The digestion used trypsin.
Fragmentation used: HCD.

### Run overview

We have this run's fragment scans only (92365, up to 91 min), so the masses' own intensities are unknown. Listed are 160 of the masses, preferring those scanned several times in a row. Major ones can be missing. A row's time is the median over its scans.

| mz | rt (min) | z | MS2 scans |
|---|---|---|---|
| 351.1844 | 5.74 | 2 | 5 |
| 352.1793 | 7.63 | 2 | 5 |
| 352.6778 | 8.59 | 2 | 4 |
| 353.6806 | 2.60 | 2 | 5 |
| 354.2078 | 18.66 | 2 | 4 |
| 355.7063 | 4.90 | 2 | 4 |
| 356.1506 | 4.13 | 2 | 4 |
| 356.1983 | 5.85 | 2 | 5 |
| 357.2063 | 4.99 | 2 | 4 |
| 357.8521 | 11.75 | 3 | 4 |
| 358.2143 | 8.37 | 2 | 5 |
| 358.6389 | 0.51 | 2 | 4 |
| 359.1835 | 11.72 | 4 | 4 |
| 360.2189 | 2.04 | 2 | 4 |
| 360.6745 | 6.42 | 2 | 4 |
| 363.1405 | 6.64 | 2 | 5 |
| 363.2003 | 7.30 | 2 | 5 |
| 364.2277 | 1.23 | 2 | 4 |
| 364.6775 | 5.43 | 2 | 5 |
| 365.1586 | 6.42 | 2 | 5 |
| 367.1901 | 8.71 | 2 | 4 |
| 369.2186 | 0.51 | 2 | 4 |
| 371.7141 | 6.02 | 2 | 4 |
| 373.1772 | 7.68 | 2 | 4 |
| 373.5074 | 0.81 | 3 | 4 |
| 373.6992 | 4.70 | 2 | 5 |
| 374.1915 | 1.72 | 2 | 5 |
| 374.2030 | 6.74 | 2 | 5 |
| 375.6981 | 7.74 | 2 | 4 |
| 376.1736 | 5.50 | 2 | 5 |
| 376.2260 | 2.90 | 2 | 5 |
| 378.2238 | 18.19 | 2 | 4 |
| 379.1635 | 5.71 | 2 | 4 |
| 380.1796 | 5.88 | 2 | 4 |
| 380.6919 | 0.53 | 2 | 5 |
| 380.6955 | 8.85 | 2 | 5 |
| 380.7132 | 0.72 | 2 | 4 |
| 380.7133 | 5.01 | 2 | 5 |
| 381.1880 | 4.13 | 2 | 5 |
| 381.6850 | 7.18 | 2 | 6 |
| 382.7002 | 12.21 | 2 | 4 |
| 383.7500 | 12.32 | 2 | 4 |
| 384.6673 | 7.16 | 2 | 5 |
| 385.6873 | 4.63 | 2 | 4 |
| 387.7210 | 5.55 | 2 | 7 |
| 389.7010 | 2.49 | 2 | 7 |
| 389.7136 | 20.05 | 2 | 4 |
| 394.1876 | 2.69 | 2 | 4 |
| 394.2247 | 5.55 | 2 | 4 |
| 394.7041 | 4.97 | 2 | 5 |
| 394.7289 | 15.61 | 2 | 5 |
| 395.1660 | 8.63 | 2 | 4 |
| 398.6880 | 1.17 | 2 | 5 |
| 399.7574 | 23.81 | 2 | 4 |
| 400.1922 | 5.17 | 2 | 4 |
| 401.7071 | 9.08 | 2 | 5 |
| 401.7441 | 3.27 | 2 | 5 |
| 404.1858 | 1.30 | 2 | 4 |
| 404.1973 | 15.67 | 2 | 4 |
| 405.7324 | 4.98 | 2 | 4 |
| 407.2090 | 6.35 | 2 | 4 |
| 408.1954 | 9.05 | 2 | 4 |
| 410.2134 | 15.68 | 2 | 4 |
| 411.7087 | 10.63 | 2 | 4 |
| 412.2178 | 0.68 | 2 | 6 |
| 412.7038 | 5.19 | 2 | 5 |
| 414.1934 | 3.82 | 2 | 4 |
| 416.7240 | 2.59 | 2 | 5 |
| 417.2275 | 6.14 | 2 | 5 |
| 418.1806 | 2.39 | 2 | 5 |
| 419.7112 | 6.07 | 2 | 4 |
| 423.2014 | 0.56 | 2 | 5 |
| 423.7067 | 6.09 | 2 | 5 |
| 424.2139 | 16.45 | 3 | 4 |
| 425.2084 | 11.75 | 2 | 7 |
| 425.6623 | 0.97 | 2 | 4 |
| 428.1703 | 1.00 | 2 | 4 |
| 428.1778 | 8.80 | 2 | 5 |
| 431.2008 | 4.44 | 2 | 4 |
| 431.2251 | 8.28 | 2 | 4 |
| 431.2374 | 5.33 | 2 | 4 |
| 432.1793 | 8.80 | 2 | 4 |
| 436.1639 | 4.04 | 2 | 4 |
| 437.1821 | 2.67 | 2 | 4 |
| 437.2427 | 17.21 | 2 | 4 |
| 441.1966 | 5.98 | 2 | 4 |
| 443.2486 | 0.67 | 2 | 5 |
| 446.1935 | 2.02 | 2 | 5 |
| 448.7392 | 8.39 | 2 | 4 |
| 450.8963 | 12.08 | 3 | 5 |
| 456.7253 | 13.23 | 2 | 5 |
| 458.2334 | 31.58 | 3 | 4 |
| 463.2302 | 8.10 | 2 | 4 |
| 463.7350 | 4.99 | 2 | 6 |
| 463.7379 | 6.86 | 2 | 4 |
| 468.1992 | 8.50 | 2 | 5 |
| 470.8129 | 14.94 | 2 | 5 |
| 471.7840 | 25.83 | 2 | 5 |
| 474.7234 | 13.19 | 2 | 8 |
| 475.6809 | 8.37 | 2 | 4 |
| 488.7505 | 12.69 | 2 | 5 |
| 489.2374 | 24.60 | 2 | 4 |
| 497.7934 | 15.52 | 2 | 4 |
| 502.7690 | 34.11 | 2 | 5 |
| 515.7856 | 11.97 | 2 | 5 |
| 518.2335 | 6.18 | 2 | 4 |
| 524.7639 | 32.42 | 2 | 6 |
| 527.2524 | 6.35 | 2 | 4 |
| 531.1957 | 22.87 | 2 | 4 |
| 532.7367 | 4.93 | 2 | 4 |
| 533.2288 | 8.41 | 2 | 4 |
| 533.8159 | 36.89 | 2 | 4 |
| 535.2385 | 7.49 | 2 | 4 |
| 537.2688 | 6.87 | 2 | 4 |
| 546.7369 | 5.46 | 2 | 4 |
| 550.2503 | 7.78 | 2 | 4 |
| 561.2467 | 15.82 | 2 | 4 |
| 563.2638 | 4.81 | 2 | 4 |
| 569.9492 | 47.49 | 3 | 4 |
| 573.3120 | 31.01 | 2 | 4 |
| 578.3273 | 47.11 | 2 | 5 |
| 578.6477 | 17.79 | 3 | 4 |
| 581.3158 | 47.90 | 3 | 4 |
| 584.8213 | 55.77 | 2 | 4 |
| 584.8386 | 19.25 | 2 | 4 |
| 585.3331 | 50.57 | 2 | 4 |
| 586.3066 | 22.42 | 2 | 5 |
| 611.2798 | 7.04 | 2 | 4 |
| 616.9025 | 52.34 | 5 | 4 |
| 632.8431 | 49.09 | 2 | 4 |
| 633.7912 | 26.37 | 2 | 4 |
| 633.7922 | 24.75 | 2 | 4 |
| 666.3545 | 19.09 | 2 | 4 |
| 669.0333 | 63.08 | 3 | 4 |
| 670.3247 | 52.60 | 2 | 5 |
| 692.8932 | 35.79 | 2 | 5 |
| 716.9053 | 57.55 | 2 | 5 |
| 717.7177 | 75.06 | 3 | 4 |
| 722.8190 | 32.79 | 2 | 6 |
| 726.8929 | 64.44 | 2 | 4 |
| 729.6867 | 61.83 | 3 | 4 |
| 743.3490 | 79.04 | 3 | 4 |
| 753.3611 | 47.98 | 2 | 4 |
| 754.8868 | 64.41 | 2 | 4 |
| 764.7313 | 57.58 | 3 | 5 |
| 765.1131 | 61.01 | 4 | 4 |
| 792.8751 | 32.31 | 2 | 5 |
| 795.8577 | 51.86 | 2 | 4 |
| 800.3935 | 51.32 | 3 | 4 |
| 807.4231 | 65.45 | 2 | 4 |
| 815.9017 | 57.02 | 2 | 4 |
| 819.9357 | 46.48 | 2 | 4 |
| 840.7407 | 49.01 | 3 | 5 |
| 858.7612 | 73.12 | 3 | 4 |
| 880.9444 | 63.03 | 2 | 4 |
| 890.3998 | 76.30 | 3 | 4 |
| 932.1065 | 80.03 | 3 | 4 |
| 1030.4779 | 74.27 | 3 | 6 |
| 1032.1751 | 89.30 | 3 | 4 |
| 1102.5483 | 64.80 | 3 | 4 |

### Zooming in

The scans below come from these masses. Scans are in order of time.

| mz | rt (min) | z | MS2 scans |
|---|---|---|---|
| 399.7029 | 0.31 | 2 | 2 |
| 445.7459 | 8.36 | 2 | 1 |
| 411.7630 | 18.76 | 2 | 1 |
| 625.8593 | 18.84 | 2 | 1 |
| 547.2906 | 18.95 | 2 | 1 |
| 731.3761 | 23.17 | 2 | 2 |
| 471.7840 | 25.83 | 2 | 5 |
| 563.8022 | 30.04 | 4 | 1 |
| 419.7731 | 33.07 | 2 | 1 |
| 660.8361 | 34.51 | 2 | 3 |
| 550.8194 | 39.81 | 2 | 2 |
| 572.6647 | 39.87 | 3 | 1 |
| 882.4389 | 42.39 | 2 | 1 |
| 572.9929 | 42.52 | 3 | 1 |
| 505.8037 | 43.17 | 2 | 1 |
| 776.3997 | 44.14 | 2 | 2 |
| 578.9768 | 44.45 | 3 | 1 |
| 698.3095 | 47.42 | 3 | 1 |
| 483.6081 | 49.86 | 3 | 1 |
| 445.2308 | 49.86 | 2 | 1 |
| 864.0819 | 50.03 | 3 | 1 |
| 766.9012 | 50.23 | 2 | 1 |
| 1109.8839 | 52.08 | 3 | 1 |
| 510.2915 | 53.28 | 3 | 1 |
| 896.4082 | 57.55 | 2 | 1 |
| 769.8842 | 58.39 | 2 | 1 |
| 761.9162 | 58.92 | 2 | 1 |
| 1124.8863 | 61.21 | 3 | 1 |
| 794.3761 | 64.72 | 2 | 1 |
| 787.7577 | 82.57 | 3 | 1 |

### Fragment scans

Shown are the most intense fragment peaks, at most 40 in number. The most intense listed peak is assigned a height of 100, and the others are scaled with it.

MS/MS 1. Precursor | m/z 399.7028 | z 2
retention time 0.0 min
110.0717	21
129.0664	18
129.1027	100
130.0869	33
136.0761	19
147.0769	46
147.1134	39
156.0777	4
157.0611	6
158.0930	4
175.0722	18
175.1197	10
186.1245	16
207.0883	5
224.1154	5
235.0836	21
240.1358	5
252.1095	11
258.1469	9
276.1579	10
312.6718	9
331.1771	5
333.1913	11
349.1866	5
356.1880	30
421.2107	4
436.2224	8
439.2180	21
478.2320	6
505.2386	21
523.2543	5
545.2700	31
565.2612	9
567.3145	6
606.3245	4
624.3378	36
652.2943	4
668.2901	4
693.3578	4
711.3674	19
Candidate: SSGKYEK, very strong
Peak labels:
129.10  y1-H2O
130.09  y1-NH3
136.08  Imm-Y
147.08  a2
147.11  y1
157.06  b2-H2O
175.07  b2
186.12  GK internal
258.15  y2-H2O
276.16  y2
312.67  y5^2
349.19  GKY internal
356.19  y6^2
421.21  y3-H2O
436.22  SGKY internal
439.22  y3
478.23  GKYE internal
505.24  b5-H2O
523.25  b5
567.31  y4
606.32  y5-H2O
624.34  y5
652.29  b6
693.36  y6-H2O
711.37  y6

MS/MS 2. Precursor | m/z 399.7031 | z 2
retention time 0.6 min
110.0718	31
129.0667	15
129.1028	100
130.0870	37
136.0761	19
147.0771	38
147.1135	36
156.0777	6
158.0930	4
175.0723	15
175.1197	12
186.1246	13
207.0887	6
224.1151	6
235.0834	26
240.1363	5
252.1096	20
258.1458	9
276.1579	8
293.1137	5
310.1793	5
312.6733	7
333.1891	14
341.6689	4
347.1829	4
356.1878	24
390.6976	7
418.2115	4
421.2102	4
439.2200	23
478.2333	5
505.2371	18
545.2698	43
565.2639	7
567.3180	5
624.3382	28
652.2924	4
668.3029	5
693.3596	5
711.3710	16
The same precursor as scan 1. Recurring here: that scan's y1, y2, y3, y4, y5, y5^2, y6 and y6^2.
Candidate: SSGKYEK, very strong
Peak labels:
129.10  y1-H2O
130.09  y1-NH3
136.08  Imm-Y
147.08  a2
147.11  y1
175.07  b2
186.12  GK internal
258.15  y2-H2O
276.16  y2
293.11  YE internal
312.67  y5^2
347.18  y6-H2O^2
356.19  y6^2
390.70  precursor-H2O^2
421.21  y3-H2O
439.22  y3
478.23  GKYE internal
505.24  b5-H2O
567.32  y4
624.34  y5
652.29  b6
693.36  y6-H2O
711.37  y6

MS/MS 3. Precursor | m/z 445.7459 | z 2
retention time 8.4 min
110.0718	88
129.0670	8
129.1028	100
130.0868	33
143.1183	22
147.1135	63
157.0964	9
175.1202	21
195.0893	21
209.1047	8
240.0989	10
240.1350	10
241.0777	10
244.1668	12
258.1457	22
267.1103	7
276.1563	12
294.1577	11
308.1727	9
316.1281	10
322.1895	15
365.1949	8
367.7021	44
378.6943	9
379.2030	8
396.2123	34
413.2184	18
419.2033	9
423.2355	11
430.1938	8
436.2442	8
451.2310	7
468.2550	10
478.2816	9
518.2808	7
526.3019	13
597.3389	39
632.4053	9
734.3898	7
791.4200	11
Candidate: VGHALHEK, very strong
Peak labels:
110.07  Imm-H
129.10  a2
130.09  y1-NH3
147.11  y1
157.10  b2
195.09  GH internal
209.10  HA internal
258.15  y2-H2O
267.11  HE internal
276.16  y2
294.16  b3
308.17  b6^2
322.19  HAL internal
365.19  b4
367.70  y6^2
396.21  y7^2
413.22  y3
451.23  ALHE internal
478.28  b5
526.30  y4
597.34  y5
791.42  y7

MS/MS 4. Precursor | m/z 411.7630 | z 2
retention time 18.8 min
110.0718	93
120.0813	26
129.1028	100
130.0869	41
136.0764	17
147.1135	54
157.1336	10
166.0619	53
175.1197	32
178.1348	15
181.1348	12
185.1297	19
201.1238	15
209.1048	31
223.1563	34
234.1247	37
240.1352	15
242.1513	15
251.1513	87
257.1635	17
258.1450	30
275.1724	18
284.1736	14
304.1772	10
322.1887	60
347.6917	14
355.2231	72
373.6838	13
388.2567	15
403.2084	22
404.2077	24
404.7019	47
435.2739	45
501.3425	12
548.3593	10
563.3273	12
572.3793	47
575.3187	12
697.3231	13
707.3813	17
Candidate: LHALLQK, very strong
Peak labels:
110.07  Imm-H
129.10  y1-H2O
130.09  y1-NH3
147.11  y1
157.13  AL-CO internal
185.13  AL internal
209.10  HA internal
223.16  a2
242.15  LQ internal
251.15  b2
257.16  y2-H2O
258.15  y2-NH3
275.17  y2
304.18  b3-H2O
322.19  b3
355.22  y6^2
388.26  y3
435.27  b4
501.34  y4
548.36  b5
572.38  y5

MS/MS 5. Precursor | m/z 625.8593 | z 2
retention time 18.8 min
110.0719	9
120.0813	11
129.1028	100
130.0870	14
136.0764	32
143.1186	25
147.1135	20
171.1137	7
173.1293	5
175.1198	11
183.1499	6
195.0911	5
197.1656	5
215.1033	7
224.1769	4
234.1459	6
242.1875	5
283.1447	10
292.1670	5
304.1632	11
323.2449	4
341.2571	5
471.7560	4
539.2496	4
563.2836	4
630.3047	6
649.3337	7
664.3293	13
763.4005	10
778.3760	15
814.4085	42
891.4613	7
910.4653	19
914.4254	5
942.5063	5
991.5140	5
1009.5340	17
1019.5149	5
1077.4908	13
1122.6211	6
Candidate: KLVFVTNNSTK, very strong
Peak labels:
120.08  Imm-F
129.10  y1-H2O
130.09  y1-NH3
147.11  y1
224.18  b2-H2O
242.19  b2
323.24  b3-H2O
341.26  b3
563.28  y5
664.33  y6
763.40  y7
910.47  y8
991.51  y9-H2O
1009.53  y9
1122.62  y10
Probably co-isolated: RLTYDEIQSK (2+, m/z 626.83): y2 234.15, b5 649.33, b6 778.38, b7 891.46, b8 1019.51

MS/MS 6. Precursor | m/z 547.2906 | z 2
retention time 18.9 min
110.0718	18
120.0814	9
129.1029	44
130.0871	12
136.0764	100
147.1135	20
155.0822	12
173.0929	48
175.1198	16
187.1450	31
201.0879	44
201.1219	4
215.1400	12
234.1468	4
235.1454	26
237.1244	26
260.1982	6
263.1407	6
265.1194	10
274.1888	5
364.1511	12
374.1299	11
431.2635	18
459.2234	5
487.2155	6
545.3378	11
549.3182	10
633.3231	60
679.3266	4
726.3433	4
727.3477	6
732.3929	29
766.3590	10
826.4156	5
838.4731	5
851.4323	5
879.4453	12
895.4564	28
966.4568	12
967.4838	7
Candidate: TLLSTSEGSAK, strong
Peak labels:
129.10  y1-H2O
130.09  y1-NH3
147.11  y1
187.15  a2
201.12  y2-NH3
215.14  b2
237.12  y5-H2O^2
679.33  y7
766.36  y8
879.45  y9

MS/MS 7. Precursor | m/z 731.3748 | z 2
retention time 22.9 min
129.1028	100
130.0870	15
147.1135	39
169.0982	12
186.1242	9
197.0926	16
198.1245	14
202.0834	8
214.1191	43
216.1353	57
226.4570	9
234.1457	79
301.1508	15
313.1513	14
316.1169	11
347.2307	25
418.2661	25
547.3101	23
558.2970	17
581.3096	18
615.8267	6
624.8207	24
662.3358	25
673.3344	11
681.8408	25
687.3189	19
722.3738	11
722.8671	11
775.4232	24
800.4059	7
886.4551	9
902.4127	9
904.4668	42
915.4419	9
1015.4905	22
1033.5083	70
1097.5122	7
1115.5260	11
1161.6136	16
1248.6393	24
Candidate: VNSKEELDEALSK, very strong
Peak labels:
129.10  y1-H2O
130.09  y1-NH3
147.11  y1
186.12  a2
197.09  b2-NH3
202.08  NS internal
214.12  b2
216.14  y2-H2O
234.15  y2
301.15  b3
316.12  DEA internal
347.23  y3
418.27  y4
547.31  y5
558.30  b5
581.31  y10^2
624.82  y11^2
662.34  y6
673.33  y12-NH3^2
681.84  y12^2
722.37  precursor-H2O^2
722.87  precursor-NH3^2
775.42  y7
800.41  b7
886.46  y8-H2O
904.47  y8
915.44  b8
1015.49  y9-H2O
1033.51  y9
1097.51  b10-H2O
1115.53  b10
1161.61  y10
1248.64  y11

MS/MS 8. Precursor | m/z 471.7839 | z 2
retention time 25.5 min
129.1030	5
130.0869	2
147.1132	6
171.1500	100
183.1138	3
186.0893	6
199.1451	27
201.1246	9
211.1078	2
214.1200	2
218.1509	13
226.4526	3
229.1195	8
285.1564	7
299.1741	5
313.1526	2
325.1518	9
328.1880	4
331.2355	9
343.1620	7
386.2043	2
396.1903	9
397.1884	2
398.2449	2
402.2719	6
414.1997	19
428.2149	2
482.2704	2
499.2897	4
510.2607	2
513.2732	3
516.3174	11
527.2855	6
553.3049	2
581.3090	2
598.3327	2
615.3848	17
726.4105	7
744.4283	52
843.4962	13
Candidate: VVEVNALAK, very strong
Peak labels:
129.10  y1-H2O
130.09  y1-NH3
147.11  y1
171.15  a2
186.09  NA internal
199.15  b2
201.12  y2-NH3
211.11  VE-H2O internal
214.12  VN internal
218.15  y2
229.12  VE internal
285.16  VNA internal
299.17  NAL internal
325.15  EVN-H2O internal
328.19  b3
331.24  y3
343.16  EVN internal
402.27  y4
414.20  EVNA internal
499.29  y5-NH3
516.32  y5
615.38  y6
726.41  y7-H2O
744.43  y7
843.50  y8

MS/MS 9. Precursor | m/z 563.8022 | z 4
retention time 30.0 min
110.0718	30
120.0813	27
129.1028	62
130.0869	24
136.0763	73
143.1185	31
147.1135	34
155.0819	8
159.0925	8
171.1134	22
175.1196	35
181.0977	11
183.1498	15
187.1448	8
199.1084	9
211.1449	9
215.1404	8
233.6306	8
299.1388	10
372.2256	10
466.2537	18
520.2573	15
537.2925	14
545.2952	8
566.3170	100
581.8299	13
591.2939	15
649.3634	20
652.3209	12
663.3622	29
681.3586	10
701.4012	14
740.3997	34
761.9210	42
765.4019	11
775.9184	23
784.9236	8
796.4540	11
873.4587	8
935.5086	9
Candidate: IPPTYSKTFQGPPHGIQVER, strong
Peak labels:
110.07  Imm-H
120.08  Imm-F
136.08  Imm-Y
175.12  y1
183.15  a2
211.14  b2
545.30  y10^2
681.36  y18^3
701.40  y6
935.51  y8

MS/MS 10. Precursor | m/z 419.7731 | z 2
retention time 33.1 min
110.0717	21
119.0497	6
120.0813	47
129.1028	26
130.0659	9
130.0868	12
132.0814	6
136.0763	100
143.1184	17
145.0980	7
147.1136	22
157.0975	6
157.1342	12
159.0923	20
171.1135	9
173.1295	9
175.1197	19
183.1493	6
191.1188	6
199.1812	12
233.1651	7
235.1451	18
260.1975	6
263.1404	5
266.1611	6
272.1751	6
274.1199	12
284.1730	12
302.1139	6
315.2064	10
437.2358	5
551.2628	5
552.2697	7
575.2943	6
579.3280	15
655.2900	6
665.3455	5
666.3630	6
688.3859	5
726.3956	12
Candidate: none found

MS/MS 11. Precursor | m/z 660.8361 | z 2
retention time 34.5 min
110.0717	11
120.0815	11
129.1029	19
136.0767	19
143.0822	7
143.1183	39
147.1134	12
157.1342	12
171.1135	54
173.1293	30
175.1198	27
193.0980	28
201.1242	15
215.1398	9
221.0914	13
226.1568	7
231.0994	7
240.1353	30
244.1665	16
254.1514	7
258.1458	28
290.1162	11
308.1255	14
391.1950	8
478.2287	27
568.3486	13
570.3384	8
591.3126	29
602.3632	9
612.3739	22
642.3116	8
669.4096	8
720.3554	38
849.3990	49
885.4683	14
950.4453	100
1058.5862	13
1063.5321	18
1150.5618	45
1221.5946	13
Candidate: VASLTEELSSER, very strong
Peak labels:
143.12  a2
171.11  b2
173.13  SL-CO internal
175.12  y1
201.12  SL internal
215.14  LT internal
231.10  TE internal
240.14  b3-H2O
258.15  b3
391.20  y3
478.23  y4
591.31  y5
720.36  y6
849.40  y7
950.45  y8
1063.53  y9
1150.56  y10
1221.59  y11

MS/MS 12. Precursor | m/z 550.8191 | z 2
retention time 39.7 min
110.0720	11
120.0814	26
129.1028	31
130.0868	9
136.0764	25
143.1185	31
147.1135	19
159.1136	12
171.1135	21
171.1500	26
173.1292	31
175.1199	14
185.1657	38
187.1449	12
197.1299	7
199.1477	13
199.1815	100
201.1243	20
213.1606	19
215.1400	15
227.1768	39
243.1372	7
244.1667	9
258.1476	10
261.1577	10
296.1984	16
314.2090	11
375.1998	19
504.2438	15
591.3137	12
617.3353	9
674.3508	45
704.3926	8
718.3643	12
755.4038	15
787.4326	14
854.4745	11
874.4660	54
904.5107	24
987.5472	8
Candidate: LLSLGLENNK, very strong
Peak labels:
129.10  y1-H2O
130.09  y1-NH3
143.12  LG-CO internal
147.11  y1
171.11  LG internal
173.13  LS-CO internal
199.18  a2
201.12  LS internal
215.14  LE-CO internal
227.18  b2
243.14  LE internal
258.15  SLG internal
261.16  y2
296.20  b3-H2O
314.21  b3
375.20  y3
504.24  y4
617.34  y5
674.35  y6
787.43  y7
874.47  y8
987.55  y9

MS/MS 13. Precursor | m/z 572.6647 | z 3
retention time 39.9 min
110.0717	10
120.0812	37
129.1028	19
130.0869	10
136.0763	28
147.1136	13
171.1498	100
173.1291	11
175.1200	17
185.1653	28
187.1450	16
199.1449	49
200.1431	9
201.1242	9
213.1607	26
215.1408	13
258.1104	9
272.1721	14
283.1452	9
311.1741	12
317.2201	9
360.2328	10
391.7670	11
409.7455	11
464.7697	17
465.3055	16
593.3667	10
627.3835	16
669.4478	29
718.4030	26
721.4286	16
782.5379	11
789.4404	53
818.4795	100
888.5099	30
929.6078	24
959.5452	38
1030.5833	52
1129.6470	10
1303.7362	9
Candidate: VVLTSSVAAVAFNGKPR, very strong
Peak labels:
120.08  Imm-F
171.15  a2
175.12  y1
185.17  VL-CO internal
187.15  LT-CO internal
199.14  b2
213.16  VL internal
215.14  LT internal
272.17  y2
718.40  y6
789.44  y7
888.51  y8
959.55  y9
1030.58  y10
1129.65  y11

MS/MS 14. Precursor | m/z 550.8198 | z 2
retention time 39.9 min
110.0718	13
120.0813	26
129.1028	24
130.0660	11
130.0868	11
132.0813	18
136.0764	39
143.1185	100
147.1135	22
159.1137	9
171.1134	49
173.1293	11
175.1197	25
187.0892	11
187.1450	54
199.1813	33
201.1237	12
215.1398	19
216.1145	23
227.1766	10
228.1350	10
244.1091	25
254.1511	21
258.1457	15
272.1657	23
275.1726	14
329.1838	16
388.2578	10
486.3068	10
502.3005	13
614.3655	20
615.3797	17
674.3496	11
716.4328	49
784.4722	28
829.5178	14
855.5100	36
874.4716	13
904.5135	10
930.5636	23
Candidate: GIIDSNILQK, strong
Peak labels:
129.10  y1-H2O
130.09  y1-NH3
143.12  a2
147.11  y1
171.11  b2
258.15  y2-NH3
275.17  y2
388.26  y3
615.38  y5
Probably co-isolated: AVTITLNIQK (2+, m/z 550.84): y4 502.30, y6 716.43, y7 829.52, y8 930.56

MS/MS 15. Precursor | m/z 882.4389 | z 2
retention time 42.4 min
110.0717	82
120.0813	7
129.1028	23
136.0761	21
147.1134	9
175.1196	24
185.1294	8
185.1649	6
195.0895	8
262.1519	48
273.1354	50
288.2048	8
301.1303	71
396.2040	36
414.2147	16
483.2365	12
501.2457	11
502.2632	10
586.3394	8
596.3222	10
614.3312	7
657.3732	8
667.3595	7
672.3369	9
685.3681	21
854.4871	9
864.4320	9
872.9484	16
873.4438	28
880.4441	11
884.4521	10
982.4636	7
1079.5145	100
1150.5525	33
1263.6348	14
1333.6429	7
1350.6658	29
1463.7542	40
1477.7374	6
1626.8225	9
Candidate: HYLSLAPGGLGAYSDSR, very strong
Peak labels:
110.07  Imm-H
136.08  Imm-Y
175.12  y1
185.13  LA internal
262.15  y2
273.14  a2
301.13  b2
396.20  b3-H2O
414.21  b3
483.24  b4-H2O
501.25  b4
586.34  a5
596.32  b5-H2O
614.33  b5
657.37  a6
667.36  b6-H2O
685.37  b6
873.44  precursor-H2O^2
982.46  y10
1079.51  y11
1150.55  y12
1263.63  y13
1333.64  y14-NH3
1350.67  y14
1463.75  y15
1626.82  y16

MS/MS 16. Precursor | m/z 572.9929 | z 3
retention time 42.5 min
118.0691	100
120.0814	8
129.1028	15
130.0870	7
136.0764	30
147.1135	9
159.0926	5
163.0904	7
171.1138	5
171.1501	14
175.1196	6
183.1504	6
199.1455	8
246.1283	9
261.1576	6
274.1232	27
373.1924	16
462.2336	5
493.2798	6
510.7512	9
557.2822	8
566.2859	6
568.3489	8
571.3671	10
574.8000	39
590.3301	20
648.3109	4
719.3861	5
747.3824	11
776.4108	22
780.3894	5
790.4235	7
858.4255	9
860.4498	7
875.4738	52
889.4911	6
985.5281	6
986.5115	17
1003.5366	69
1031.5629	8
Relative to scan 13, this peptide measures about 0.98 Da heavier. The peaks in common include scan 13's b2 and y1. Moved by the same mass: that scan's y6 to 719.39, y7 to 790.42, y8 to 889.49, y10 to 1031.56.
Candidate: VVLTSSVAAVAFN(deam)GKPR, moderate
Peak labels:
120.08  Imm-F
171.15  a2
175.12  y1
199.15  b2
719.39  y6
790.42  y7
889.49  y8
1031.56  y10

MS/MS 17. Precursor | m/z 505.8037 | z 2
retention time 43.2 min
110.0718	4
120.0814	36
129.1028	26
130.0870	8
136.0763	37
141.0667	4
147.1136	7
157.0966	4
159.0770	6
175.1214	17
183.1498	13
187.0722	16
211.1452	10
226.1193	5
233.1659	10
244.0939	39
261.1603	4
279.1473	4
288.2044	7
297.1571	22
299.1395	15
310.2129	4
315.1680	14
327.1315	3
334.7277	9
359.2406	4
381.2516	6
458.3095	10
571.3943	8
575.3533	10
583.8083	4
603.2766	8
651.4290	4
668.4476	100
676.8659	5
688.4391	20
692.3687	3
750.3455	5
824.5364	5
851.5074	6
Candidate: ADGVPLVAIR, very strong
Peak labels:
129.10  GV-CO internal
157.10  GV internal
159.08  a2
175.12  y1
183.15  PL-CO internal
187.07  b2
211.15  PL internal
244.09  b3
288.20  y2
310.21  VPL internal
334.73  y6^2
359.24  y3
381.25  PLVA internal
458.31  y4
571.39  y5
668.45  y6
824.54  y8

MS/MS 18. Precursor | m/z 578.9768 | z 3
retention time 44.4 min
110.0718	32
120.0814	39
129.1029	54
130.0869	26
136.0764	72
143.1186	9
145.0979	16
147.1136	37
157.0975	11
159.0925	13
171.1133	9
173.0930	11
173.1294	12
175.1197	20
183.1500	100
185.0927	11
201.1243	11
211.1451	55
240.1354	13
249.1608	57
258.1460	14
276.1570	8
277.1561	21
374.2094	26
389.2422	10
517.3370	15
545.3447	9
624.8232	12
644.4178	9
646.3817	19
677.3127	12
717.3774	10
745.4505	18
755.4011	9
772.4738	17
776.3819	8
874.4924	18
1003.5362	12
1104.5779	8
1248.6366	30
Candidate: PLYIGSTEEVEKLEK, very strong
Peak labels:
129.10  y1-H2O
130.09  y1-NH3
136.08  Imm-Y
143.12  IG-CO internal
147.11  y1
171.11  IG internal
183.15  a2
211.15  b2
249.16  LY-CO internal
258.15  y2-H2O
276.16  y2
277.16  LY internal
374.21  b3
389.24  y3
517.34  y4
624.82  y11^2
646.38  y5
745.45  y6
874.49  y7
1003.54  y8
1104.58  y9
1248.64  y11

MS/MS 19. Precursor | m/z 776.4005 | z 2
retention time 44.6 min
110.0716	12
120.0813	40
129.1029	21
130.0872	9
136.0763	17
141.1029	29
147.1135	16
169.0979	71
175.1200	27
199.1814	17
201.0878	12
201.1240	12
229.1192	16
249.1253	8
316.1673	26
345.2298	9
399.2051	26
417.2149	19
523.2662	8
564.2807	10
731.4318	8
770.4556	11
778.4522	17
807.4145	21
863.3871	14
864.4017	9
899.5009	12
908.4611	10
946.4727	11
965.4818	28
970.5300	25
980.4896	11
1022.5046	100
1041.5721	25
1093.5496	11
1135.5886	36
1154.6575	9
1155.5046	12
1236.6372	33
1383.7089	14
Candidate: PAFTLGGTGGGIAYNR, very strong
Peak labels:
120.08  Imm-F
136.08  Imm-Y
141.10  a2
169.10  b2
175.12  y1
249.13  FT internal
316.17  b3
399.21  b4-H2O
417.21  b4
523.27  y4
807.41  y8
908.46  y9
965.48  y10
1022.50  y11
1135.59  y12
1236.64  y13
1383.71  y14

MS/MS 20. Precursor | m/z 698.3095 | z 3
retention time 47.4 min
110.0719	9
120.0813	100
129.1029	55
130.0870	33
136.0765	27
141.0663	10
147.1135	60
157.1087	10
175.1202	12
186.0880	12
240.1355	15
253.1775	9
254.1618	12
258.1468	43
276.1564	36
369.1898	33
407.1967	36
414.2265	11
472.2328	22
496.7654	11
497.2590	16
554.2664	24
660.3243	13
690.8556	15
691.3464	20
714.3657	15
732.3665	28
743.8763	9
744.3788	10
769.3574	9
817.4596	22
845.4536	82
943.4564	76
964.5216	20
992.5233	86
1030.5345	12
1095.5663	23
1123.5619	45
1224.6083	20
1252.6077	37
Candidate: ANDGDDNSTFIPWYHANR, strong
Peak labels:
110.07  Imm-H
120.08  Imm-F
136.08  Imm-Y
157.11  y1-H2O
175.12  y1
186.09  b2
472.23  y7^2
497.26  y4
660.32  y5
943.46  y7

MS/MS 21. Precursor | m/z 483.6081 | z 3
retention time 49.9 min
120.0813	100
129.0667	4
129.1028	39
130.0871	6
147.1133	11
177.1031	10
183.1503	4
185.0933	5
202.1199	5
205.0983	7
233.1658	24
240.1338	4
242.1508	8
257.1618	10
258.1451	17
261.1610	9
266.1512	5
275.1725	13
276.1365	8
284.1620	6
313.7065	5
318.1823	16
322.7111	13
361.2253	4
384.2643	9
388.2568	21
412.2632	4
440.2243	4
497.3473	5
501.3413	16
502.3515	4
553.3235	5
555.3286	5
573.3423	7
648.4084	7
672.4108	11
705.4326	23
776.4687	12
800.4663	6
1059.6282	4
Candidate: FLEPSVAGFLLQK, very strong
Peak labels:
120.08  Imm-F
129.07  AG internal
129.10  y1-H2O
130.09  y1-NH3
147.11  y1
177.10  GF-CO internal
185.09  PS internal
205.10  GF internal
233.17  a2
242.15  LQ internal
257.16  y2-H2O
258.15  y2-NH3
261.16  b2
266.15  PSV-H2O internal
275.17  y2
276.14  AGF internal
284.16  PSV internal
318.18  GFL internal
388.26  y3
501.34  y4
648.41  y5
705.43  y6
776.47  y7
1059.63  y10

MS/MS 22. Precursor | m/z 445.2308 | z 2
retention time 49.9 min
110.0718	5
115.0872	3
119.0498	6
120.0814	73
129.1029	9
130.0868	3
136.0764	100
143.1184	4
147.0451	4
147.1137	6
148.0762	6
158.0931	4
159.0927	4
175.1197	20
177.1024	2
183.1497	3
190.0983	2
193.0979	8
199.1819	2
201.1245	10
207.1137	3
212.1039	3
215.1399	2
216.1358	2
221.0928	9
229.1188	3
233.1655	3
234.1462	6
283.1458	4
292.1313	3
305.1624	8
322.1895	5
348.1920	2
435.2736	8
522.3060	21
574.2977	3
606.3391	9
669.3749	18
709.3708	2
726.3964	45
Candidate: YGFSLFR, very strong
Peak labels:
120.08  Imm-F
136.08  Imm-Y
158.09  y1-NH3
175.12  y1
193.10  a2
201.12  SL internal
221.09  b2
292.13  GFS internal
305.16  y2-NH3
322.19  y2
348.19  FSL internal
435.27  y3
522.31  y4
669.37  y5
709.37  y6-NH3
726.40  y6

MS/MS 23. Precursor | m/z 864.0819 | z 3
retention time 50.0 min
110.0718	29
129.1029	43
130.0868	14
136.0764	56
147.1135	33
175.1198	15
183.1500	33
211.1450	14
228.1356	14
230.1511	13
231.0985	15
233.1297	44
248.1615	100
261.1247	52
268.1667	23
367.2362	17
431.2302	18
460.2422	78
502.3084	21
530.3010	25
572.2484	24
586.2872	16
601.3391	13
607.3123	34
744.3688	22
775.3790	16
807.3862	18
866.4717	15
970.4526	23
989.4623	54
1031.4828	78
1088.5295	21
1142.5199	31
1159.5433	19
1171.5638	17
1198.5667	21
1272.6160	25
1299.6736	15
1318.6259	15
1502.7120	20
Candidate: YPIGVASEGDVTELQGTEHFPDTK, moderate / PYIGVASEGDVTELQGTEHFPDTK, very weak
The peaks leave doubt about the order of one residue pair.
Peak labels under the best match:
110.07  Imm-H
129.10  y1-H2O
130.09  y1-NH3
136.08  Imm-Y
147.11  y1
183.15  PI-CO internal
211.15  PI internal
228.14  GVA internal
230.15  y2-H2O
231.10  TE internal
233.13  a2
248.16  y2
261.12  b2
268.17  PIG internal
367.24  PIGV internal
431.23  b4
460.24  y4
502.31  a5
530.30  b5
601.34  b6
607.31  y5
744.37  y6
989.46  b10
1031.48  y9
1088.53  b11
1142.52  y10-NH3
1159.54  y10
1171.56  b12-H2O
1318.63  b13
1502.71  y13

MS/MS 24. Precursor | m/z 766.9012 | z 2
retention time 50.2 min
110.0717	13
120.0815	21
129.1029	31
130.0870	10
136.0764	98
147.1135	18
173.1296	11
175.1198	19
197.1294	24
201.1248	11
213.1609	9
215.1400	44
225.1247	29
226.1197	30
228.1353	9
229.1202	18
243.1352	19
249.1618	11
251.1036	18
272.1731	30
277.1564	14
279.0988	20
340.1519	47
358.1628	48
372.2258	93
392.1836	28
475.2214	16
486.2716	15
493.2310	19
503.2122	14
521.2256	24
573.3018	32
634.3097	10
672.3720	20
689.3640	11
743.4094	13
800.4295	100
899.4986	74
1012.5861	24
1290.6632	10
Candidate: ELDYLVGAVSNPQK, very strong
Peak labels:
129.10  y1-H2O
130.09  y1-NH3
136.08  Imm-Y
147.11  y1
201.12  LD-CO internal
213.16  LV internal
215.14  a2
225.12  b2-H2O
226.12  PQ internal
228.14  VGA internal
229.12  LD internal
243.14  b2
249.16  YL-CO internal
251.10  DY-CO internal
277.16  YL internal
279.10  DY internal
340.15  b3-H2O
358.16  b3
372.23  y3
392.18  LDY internal
486.27  y4
493.23  a4
503.21  b4-H2O
521.23  b4
573.30  y5
634.31  b5
672.37  y6
743.41  y7
800.43  y8
899.50  y9
1012.59  y10
1290.66  y12

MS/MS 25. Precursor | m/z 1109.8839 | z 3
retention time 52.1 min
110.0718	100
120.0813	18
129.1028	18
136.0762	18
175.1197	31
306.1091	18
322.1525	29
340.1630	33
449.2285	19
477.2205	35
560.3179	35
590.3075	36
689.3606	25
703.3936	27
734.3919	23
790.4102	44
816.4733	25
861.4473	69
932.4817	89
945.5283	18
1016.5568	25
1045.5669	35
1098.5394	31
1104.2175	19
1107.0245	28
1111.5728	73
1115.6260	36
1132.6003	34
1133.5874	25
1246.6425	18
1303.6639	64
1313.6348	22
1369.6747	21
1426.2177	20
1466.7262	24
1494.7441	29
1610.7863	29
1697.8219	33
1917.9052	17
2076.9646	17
Candidate: NPQHLLLEAVHSAGYSGSYGNSLAATEATVNR, very strong
Peak labels:
110.07  Imm-H
136.08  Imm-Y
175.12  y1
322.15  b3-H2O
340.16  b3
449.23  a4
477.22  b4
560.32  y5
590.31  b5
689.36  y6
703.39  b6
734.39  b14^2
790.41  y7
816.47  b7
861.45  y8
932.48  y9
945.53  b8
1016.56  b9
1045.57  y10
1098.54  b21^2
1104.22  precursor-NH3^3
1107.02  y22^2
1115.63  b10
1132.60  y11
1246.64  y12
1303.66  y13
1369.67  y27^2
1426.22  y28^2
1466.73  y14
1494.74  y29^2
1610.79  y16
1697.82  y17
1917.91  y19

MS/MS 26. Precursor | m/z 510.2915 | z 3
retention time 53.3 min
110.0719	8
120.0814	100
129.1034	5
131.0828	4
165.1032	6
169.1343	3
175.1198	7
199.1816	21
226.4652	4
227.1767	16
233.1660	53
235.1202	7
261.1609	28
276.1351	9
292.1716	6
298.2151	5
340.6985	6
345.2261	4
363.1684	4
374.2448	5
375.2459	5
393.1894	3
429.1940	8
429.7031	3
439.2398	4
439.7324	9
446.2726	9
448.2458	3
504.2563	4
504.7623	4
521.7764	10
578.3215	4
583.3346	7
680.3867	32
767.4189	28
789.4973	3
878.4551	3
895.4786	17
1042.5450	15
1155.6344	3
Candidate: FLLLFQSPHASLR, very strong
Peak labels:
110.07  Imm-H
120.08  Imm-F
175.12  y1
199.18  LL-CO internal
227.18  LL internal
233.17  a2
235.12  PH internal
261.16  b2
276.14  FQ internal
292.17  y5^2
340.70  y6^2
363.17  FQS internal
374.24  b3
393.19  SPHA internal
439.24  y8-H2O^2
439.73  y8-NH3^2
446.27  y4
448.25  y8^2
521.78  y9^2
578.32  y10^2
583.33  y5
680.39  y6
767.42  y7
878.46  y8-NH3
895.48  y8
1042.55  y9
1155.63  y10

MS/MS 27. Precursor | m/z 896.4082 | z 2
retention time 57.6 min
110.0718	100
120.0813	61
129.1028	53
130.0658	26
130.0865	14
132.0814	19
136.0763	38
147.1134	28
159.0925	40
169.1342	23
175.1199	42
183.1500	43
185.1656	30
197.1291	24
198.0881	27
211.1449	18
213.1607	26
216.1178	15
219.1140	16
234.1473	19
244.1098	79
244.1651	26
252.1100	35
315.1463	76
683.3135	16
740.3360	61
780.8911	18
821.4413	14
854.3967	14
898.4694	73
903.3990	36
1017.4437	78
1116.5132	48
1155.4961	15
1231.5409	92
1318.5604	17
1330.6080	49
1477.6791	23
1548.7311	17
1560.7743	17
Candidate: GWAFVDVNYGGSSGYGR, very strong
Peak labels:
120.08  Imm-F
136.08  Imm-Y
159.09  Imm-W
175.12  y1
219.11  AF internal
244.11  b2
315.15  b3
683.31  y7
740.34  y8
903.40  y9
1017.44  y10
1116.51  y11
1231.54  y12
1330.61  y13
1477.68  y14

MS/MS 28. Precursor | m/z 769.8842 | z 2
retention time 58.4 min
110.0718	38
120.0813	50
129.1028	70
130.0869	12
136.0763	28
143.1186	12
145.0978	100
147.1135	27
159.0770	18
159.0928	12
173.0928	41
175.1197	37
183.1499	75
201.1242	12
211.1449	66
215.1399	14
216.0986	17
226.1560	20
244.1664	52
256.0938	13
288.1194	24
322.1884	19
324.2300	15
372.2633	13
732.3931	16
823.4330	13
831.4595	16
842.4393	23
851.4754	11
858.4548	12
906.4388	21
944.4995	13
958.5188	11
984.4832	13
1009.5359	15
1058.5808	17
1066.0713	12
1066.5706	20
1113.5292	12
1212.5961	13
Candidate: VSDVELEFLTGSDK, weak / ASVTKSMGM(ox)EEKPK, very weak
The evidence is split between these peptides.
Peak labels under the best match:
120.08  Imm-F
129.10  y1-H2O
130.09  y1-NH3
147.11  y1
1009.54  y9

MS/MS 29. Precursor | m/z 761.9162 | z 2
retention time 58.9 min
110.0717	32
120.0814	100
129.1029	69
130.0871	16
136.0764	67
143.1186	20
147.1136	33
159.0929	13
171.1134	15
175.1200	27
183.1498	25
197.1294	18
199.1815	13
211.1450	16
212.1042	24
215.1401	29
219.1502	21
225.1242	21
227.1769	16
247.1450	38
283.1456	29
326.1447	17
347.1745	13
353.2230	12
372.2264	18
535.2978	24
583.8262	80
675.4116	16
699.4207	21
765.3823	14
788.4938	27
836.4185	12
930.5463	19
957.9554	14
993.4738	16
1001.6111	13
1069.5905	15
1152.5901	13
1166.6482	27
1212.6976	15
Candidate: YFPNNVINSITLK, strong
Peak labels:
120.08  Imm-F
129.10  y1-H2O
130.09  y1-NH3
136.08  Imm-Y
147.11  y1
283.15  a2
675.41  y6
788.49  y7
1001.61  y9
1212.70  y11

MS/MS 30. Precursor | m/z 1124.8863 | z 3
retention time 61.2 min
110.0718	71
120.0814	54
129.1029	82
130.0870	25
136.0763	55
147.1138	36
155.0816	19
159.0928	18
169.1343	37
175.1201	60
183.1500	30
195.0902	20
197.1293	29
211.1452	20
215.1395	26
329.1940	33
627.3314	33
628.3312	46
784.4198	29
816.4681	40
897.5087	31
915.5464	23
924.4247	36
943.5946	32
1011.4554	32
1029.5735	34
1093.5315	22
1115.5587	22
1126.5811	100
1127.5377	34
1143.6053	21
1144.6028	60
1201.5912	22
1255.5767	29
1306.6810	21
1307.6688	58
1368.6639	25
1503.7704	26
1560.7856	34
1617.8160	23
Candidate: no confident match

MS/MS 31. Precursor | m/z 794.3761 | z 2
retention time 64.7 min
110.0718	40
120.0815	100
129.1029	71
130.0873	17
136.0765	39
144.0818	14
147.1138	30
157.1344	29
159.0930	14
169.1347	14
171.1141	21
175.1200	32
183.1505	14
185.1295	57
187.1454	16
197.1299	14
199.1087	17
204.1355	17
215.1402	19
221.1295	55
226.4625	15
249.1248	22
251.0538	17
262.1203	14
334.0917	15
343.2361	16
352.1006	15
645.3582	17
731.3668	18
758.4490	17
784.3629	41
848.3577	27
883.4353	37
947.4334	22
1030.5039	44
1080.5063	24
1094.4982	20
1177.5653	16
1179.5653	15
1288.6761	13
Candidate: GFGFVTFAEDGVADR, strong
Peak labels:
120.08  Imm-F
175.12  y1
262.12  b3
1080.51  y10
1179.57  y11

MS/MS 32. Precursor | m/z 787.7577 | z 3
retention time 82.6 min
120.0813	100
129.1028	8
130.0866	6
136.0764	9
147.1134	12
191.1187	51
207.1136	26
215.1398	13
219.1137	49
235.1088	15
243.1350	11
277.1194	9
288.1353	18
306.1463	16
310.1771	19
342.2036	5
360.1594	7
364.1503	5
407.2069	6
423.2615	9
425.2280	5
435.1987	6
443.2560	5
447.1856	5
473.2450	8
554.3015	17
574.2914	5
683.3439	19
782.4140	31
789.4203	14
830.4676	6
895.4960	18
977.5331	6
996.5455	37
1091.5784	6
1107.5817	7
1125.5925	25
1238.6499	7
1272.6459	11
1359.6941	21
Candidate: SLGNVVDPLEVINGTTLEDLLK with a sodium ion in place of a proton (+21.982 Da); the site is not settled, weak
Peak labels:
129.10  y1-H2O
130.09  y1-NH3
147.11  y1
554.30  y10-H2O^2
782.41  b8
830.47  y15-NH3^2
895.50  b9
1107.58  y10-H2O
1125.59  y10
1238.65  y11

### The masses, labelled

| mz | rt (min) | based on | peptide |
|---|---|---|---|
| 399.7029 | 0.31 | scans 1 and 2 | SSGKYEK |
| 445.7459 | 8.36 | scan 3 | VGHALHEK |
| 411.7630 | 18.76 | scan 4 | LHALLQK |
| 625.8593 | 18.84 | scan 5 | KLVFVTNNSTK |
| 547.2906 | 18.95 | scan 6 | TLLSTSEGSAK |
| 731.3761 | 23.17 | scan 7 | VNSKEELDEALSK |
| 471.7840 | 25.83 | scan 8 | VVEVNALAK |
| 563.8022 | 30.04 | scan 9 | IPPTYSKTFQGPPHGIQVER |
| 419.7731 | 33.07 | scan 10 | not assigned |
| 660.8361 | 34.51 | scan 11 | VASLTEELSSER |
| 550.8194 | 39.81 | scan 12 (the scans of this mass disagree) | LLSLGLENNK |
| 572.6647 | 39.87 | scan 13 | VVLTSSVAAVAFNGKPR |
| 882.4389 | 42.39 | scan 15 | HYLSLAPGGLGAYSDSR |
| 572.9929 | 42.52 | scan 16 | VVLTSSVAAVAFN(deam)GKPR (uncertain) |
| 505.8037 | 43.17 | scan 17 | ADGVPLVAIR |
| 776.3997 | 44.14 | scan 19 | PAFTLGGTGGGIAYNR |
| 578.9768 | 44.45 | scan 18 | PLYIGSTEEVEKLEK |
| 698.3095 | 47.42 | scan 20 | ANDGDDNSTFIPWYHANR |
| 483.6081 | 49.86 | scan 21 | FLEPSVAGFLLQK |
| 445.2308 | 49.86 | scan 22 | YGFSLFR |
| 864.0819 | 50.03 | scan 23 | YPIGVASEGDVTELQGTEHFPDTK (uncertain) |
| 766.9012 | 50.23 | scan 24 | ELDYLVGAVSNPQK |
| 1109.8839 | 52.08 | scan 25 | NPQHLLLEAVHSAGYSGSYGNSLAATEATVNR |
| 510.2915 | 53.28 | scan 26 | FLLLFQSPHASLR |
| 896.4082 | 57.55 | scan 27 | GWAFVDVNYGGSSGYGR |
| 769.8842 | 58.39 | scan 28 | VSDVELEFLTGSDK (uncertain) |
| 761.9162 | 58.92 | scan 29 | YFPNNVINSITLK |
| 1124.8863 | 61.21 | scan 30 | not assigned |
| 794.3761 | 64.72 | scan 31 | GFGFVTFAEDGVADR |
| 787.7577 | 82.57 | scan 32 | SLGNVVDPLEVINGTTLEDLLK + a sodium ion in place of a proton (+21.982 Da) (site open) (only a guess) |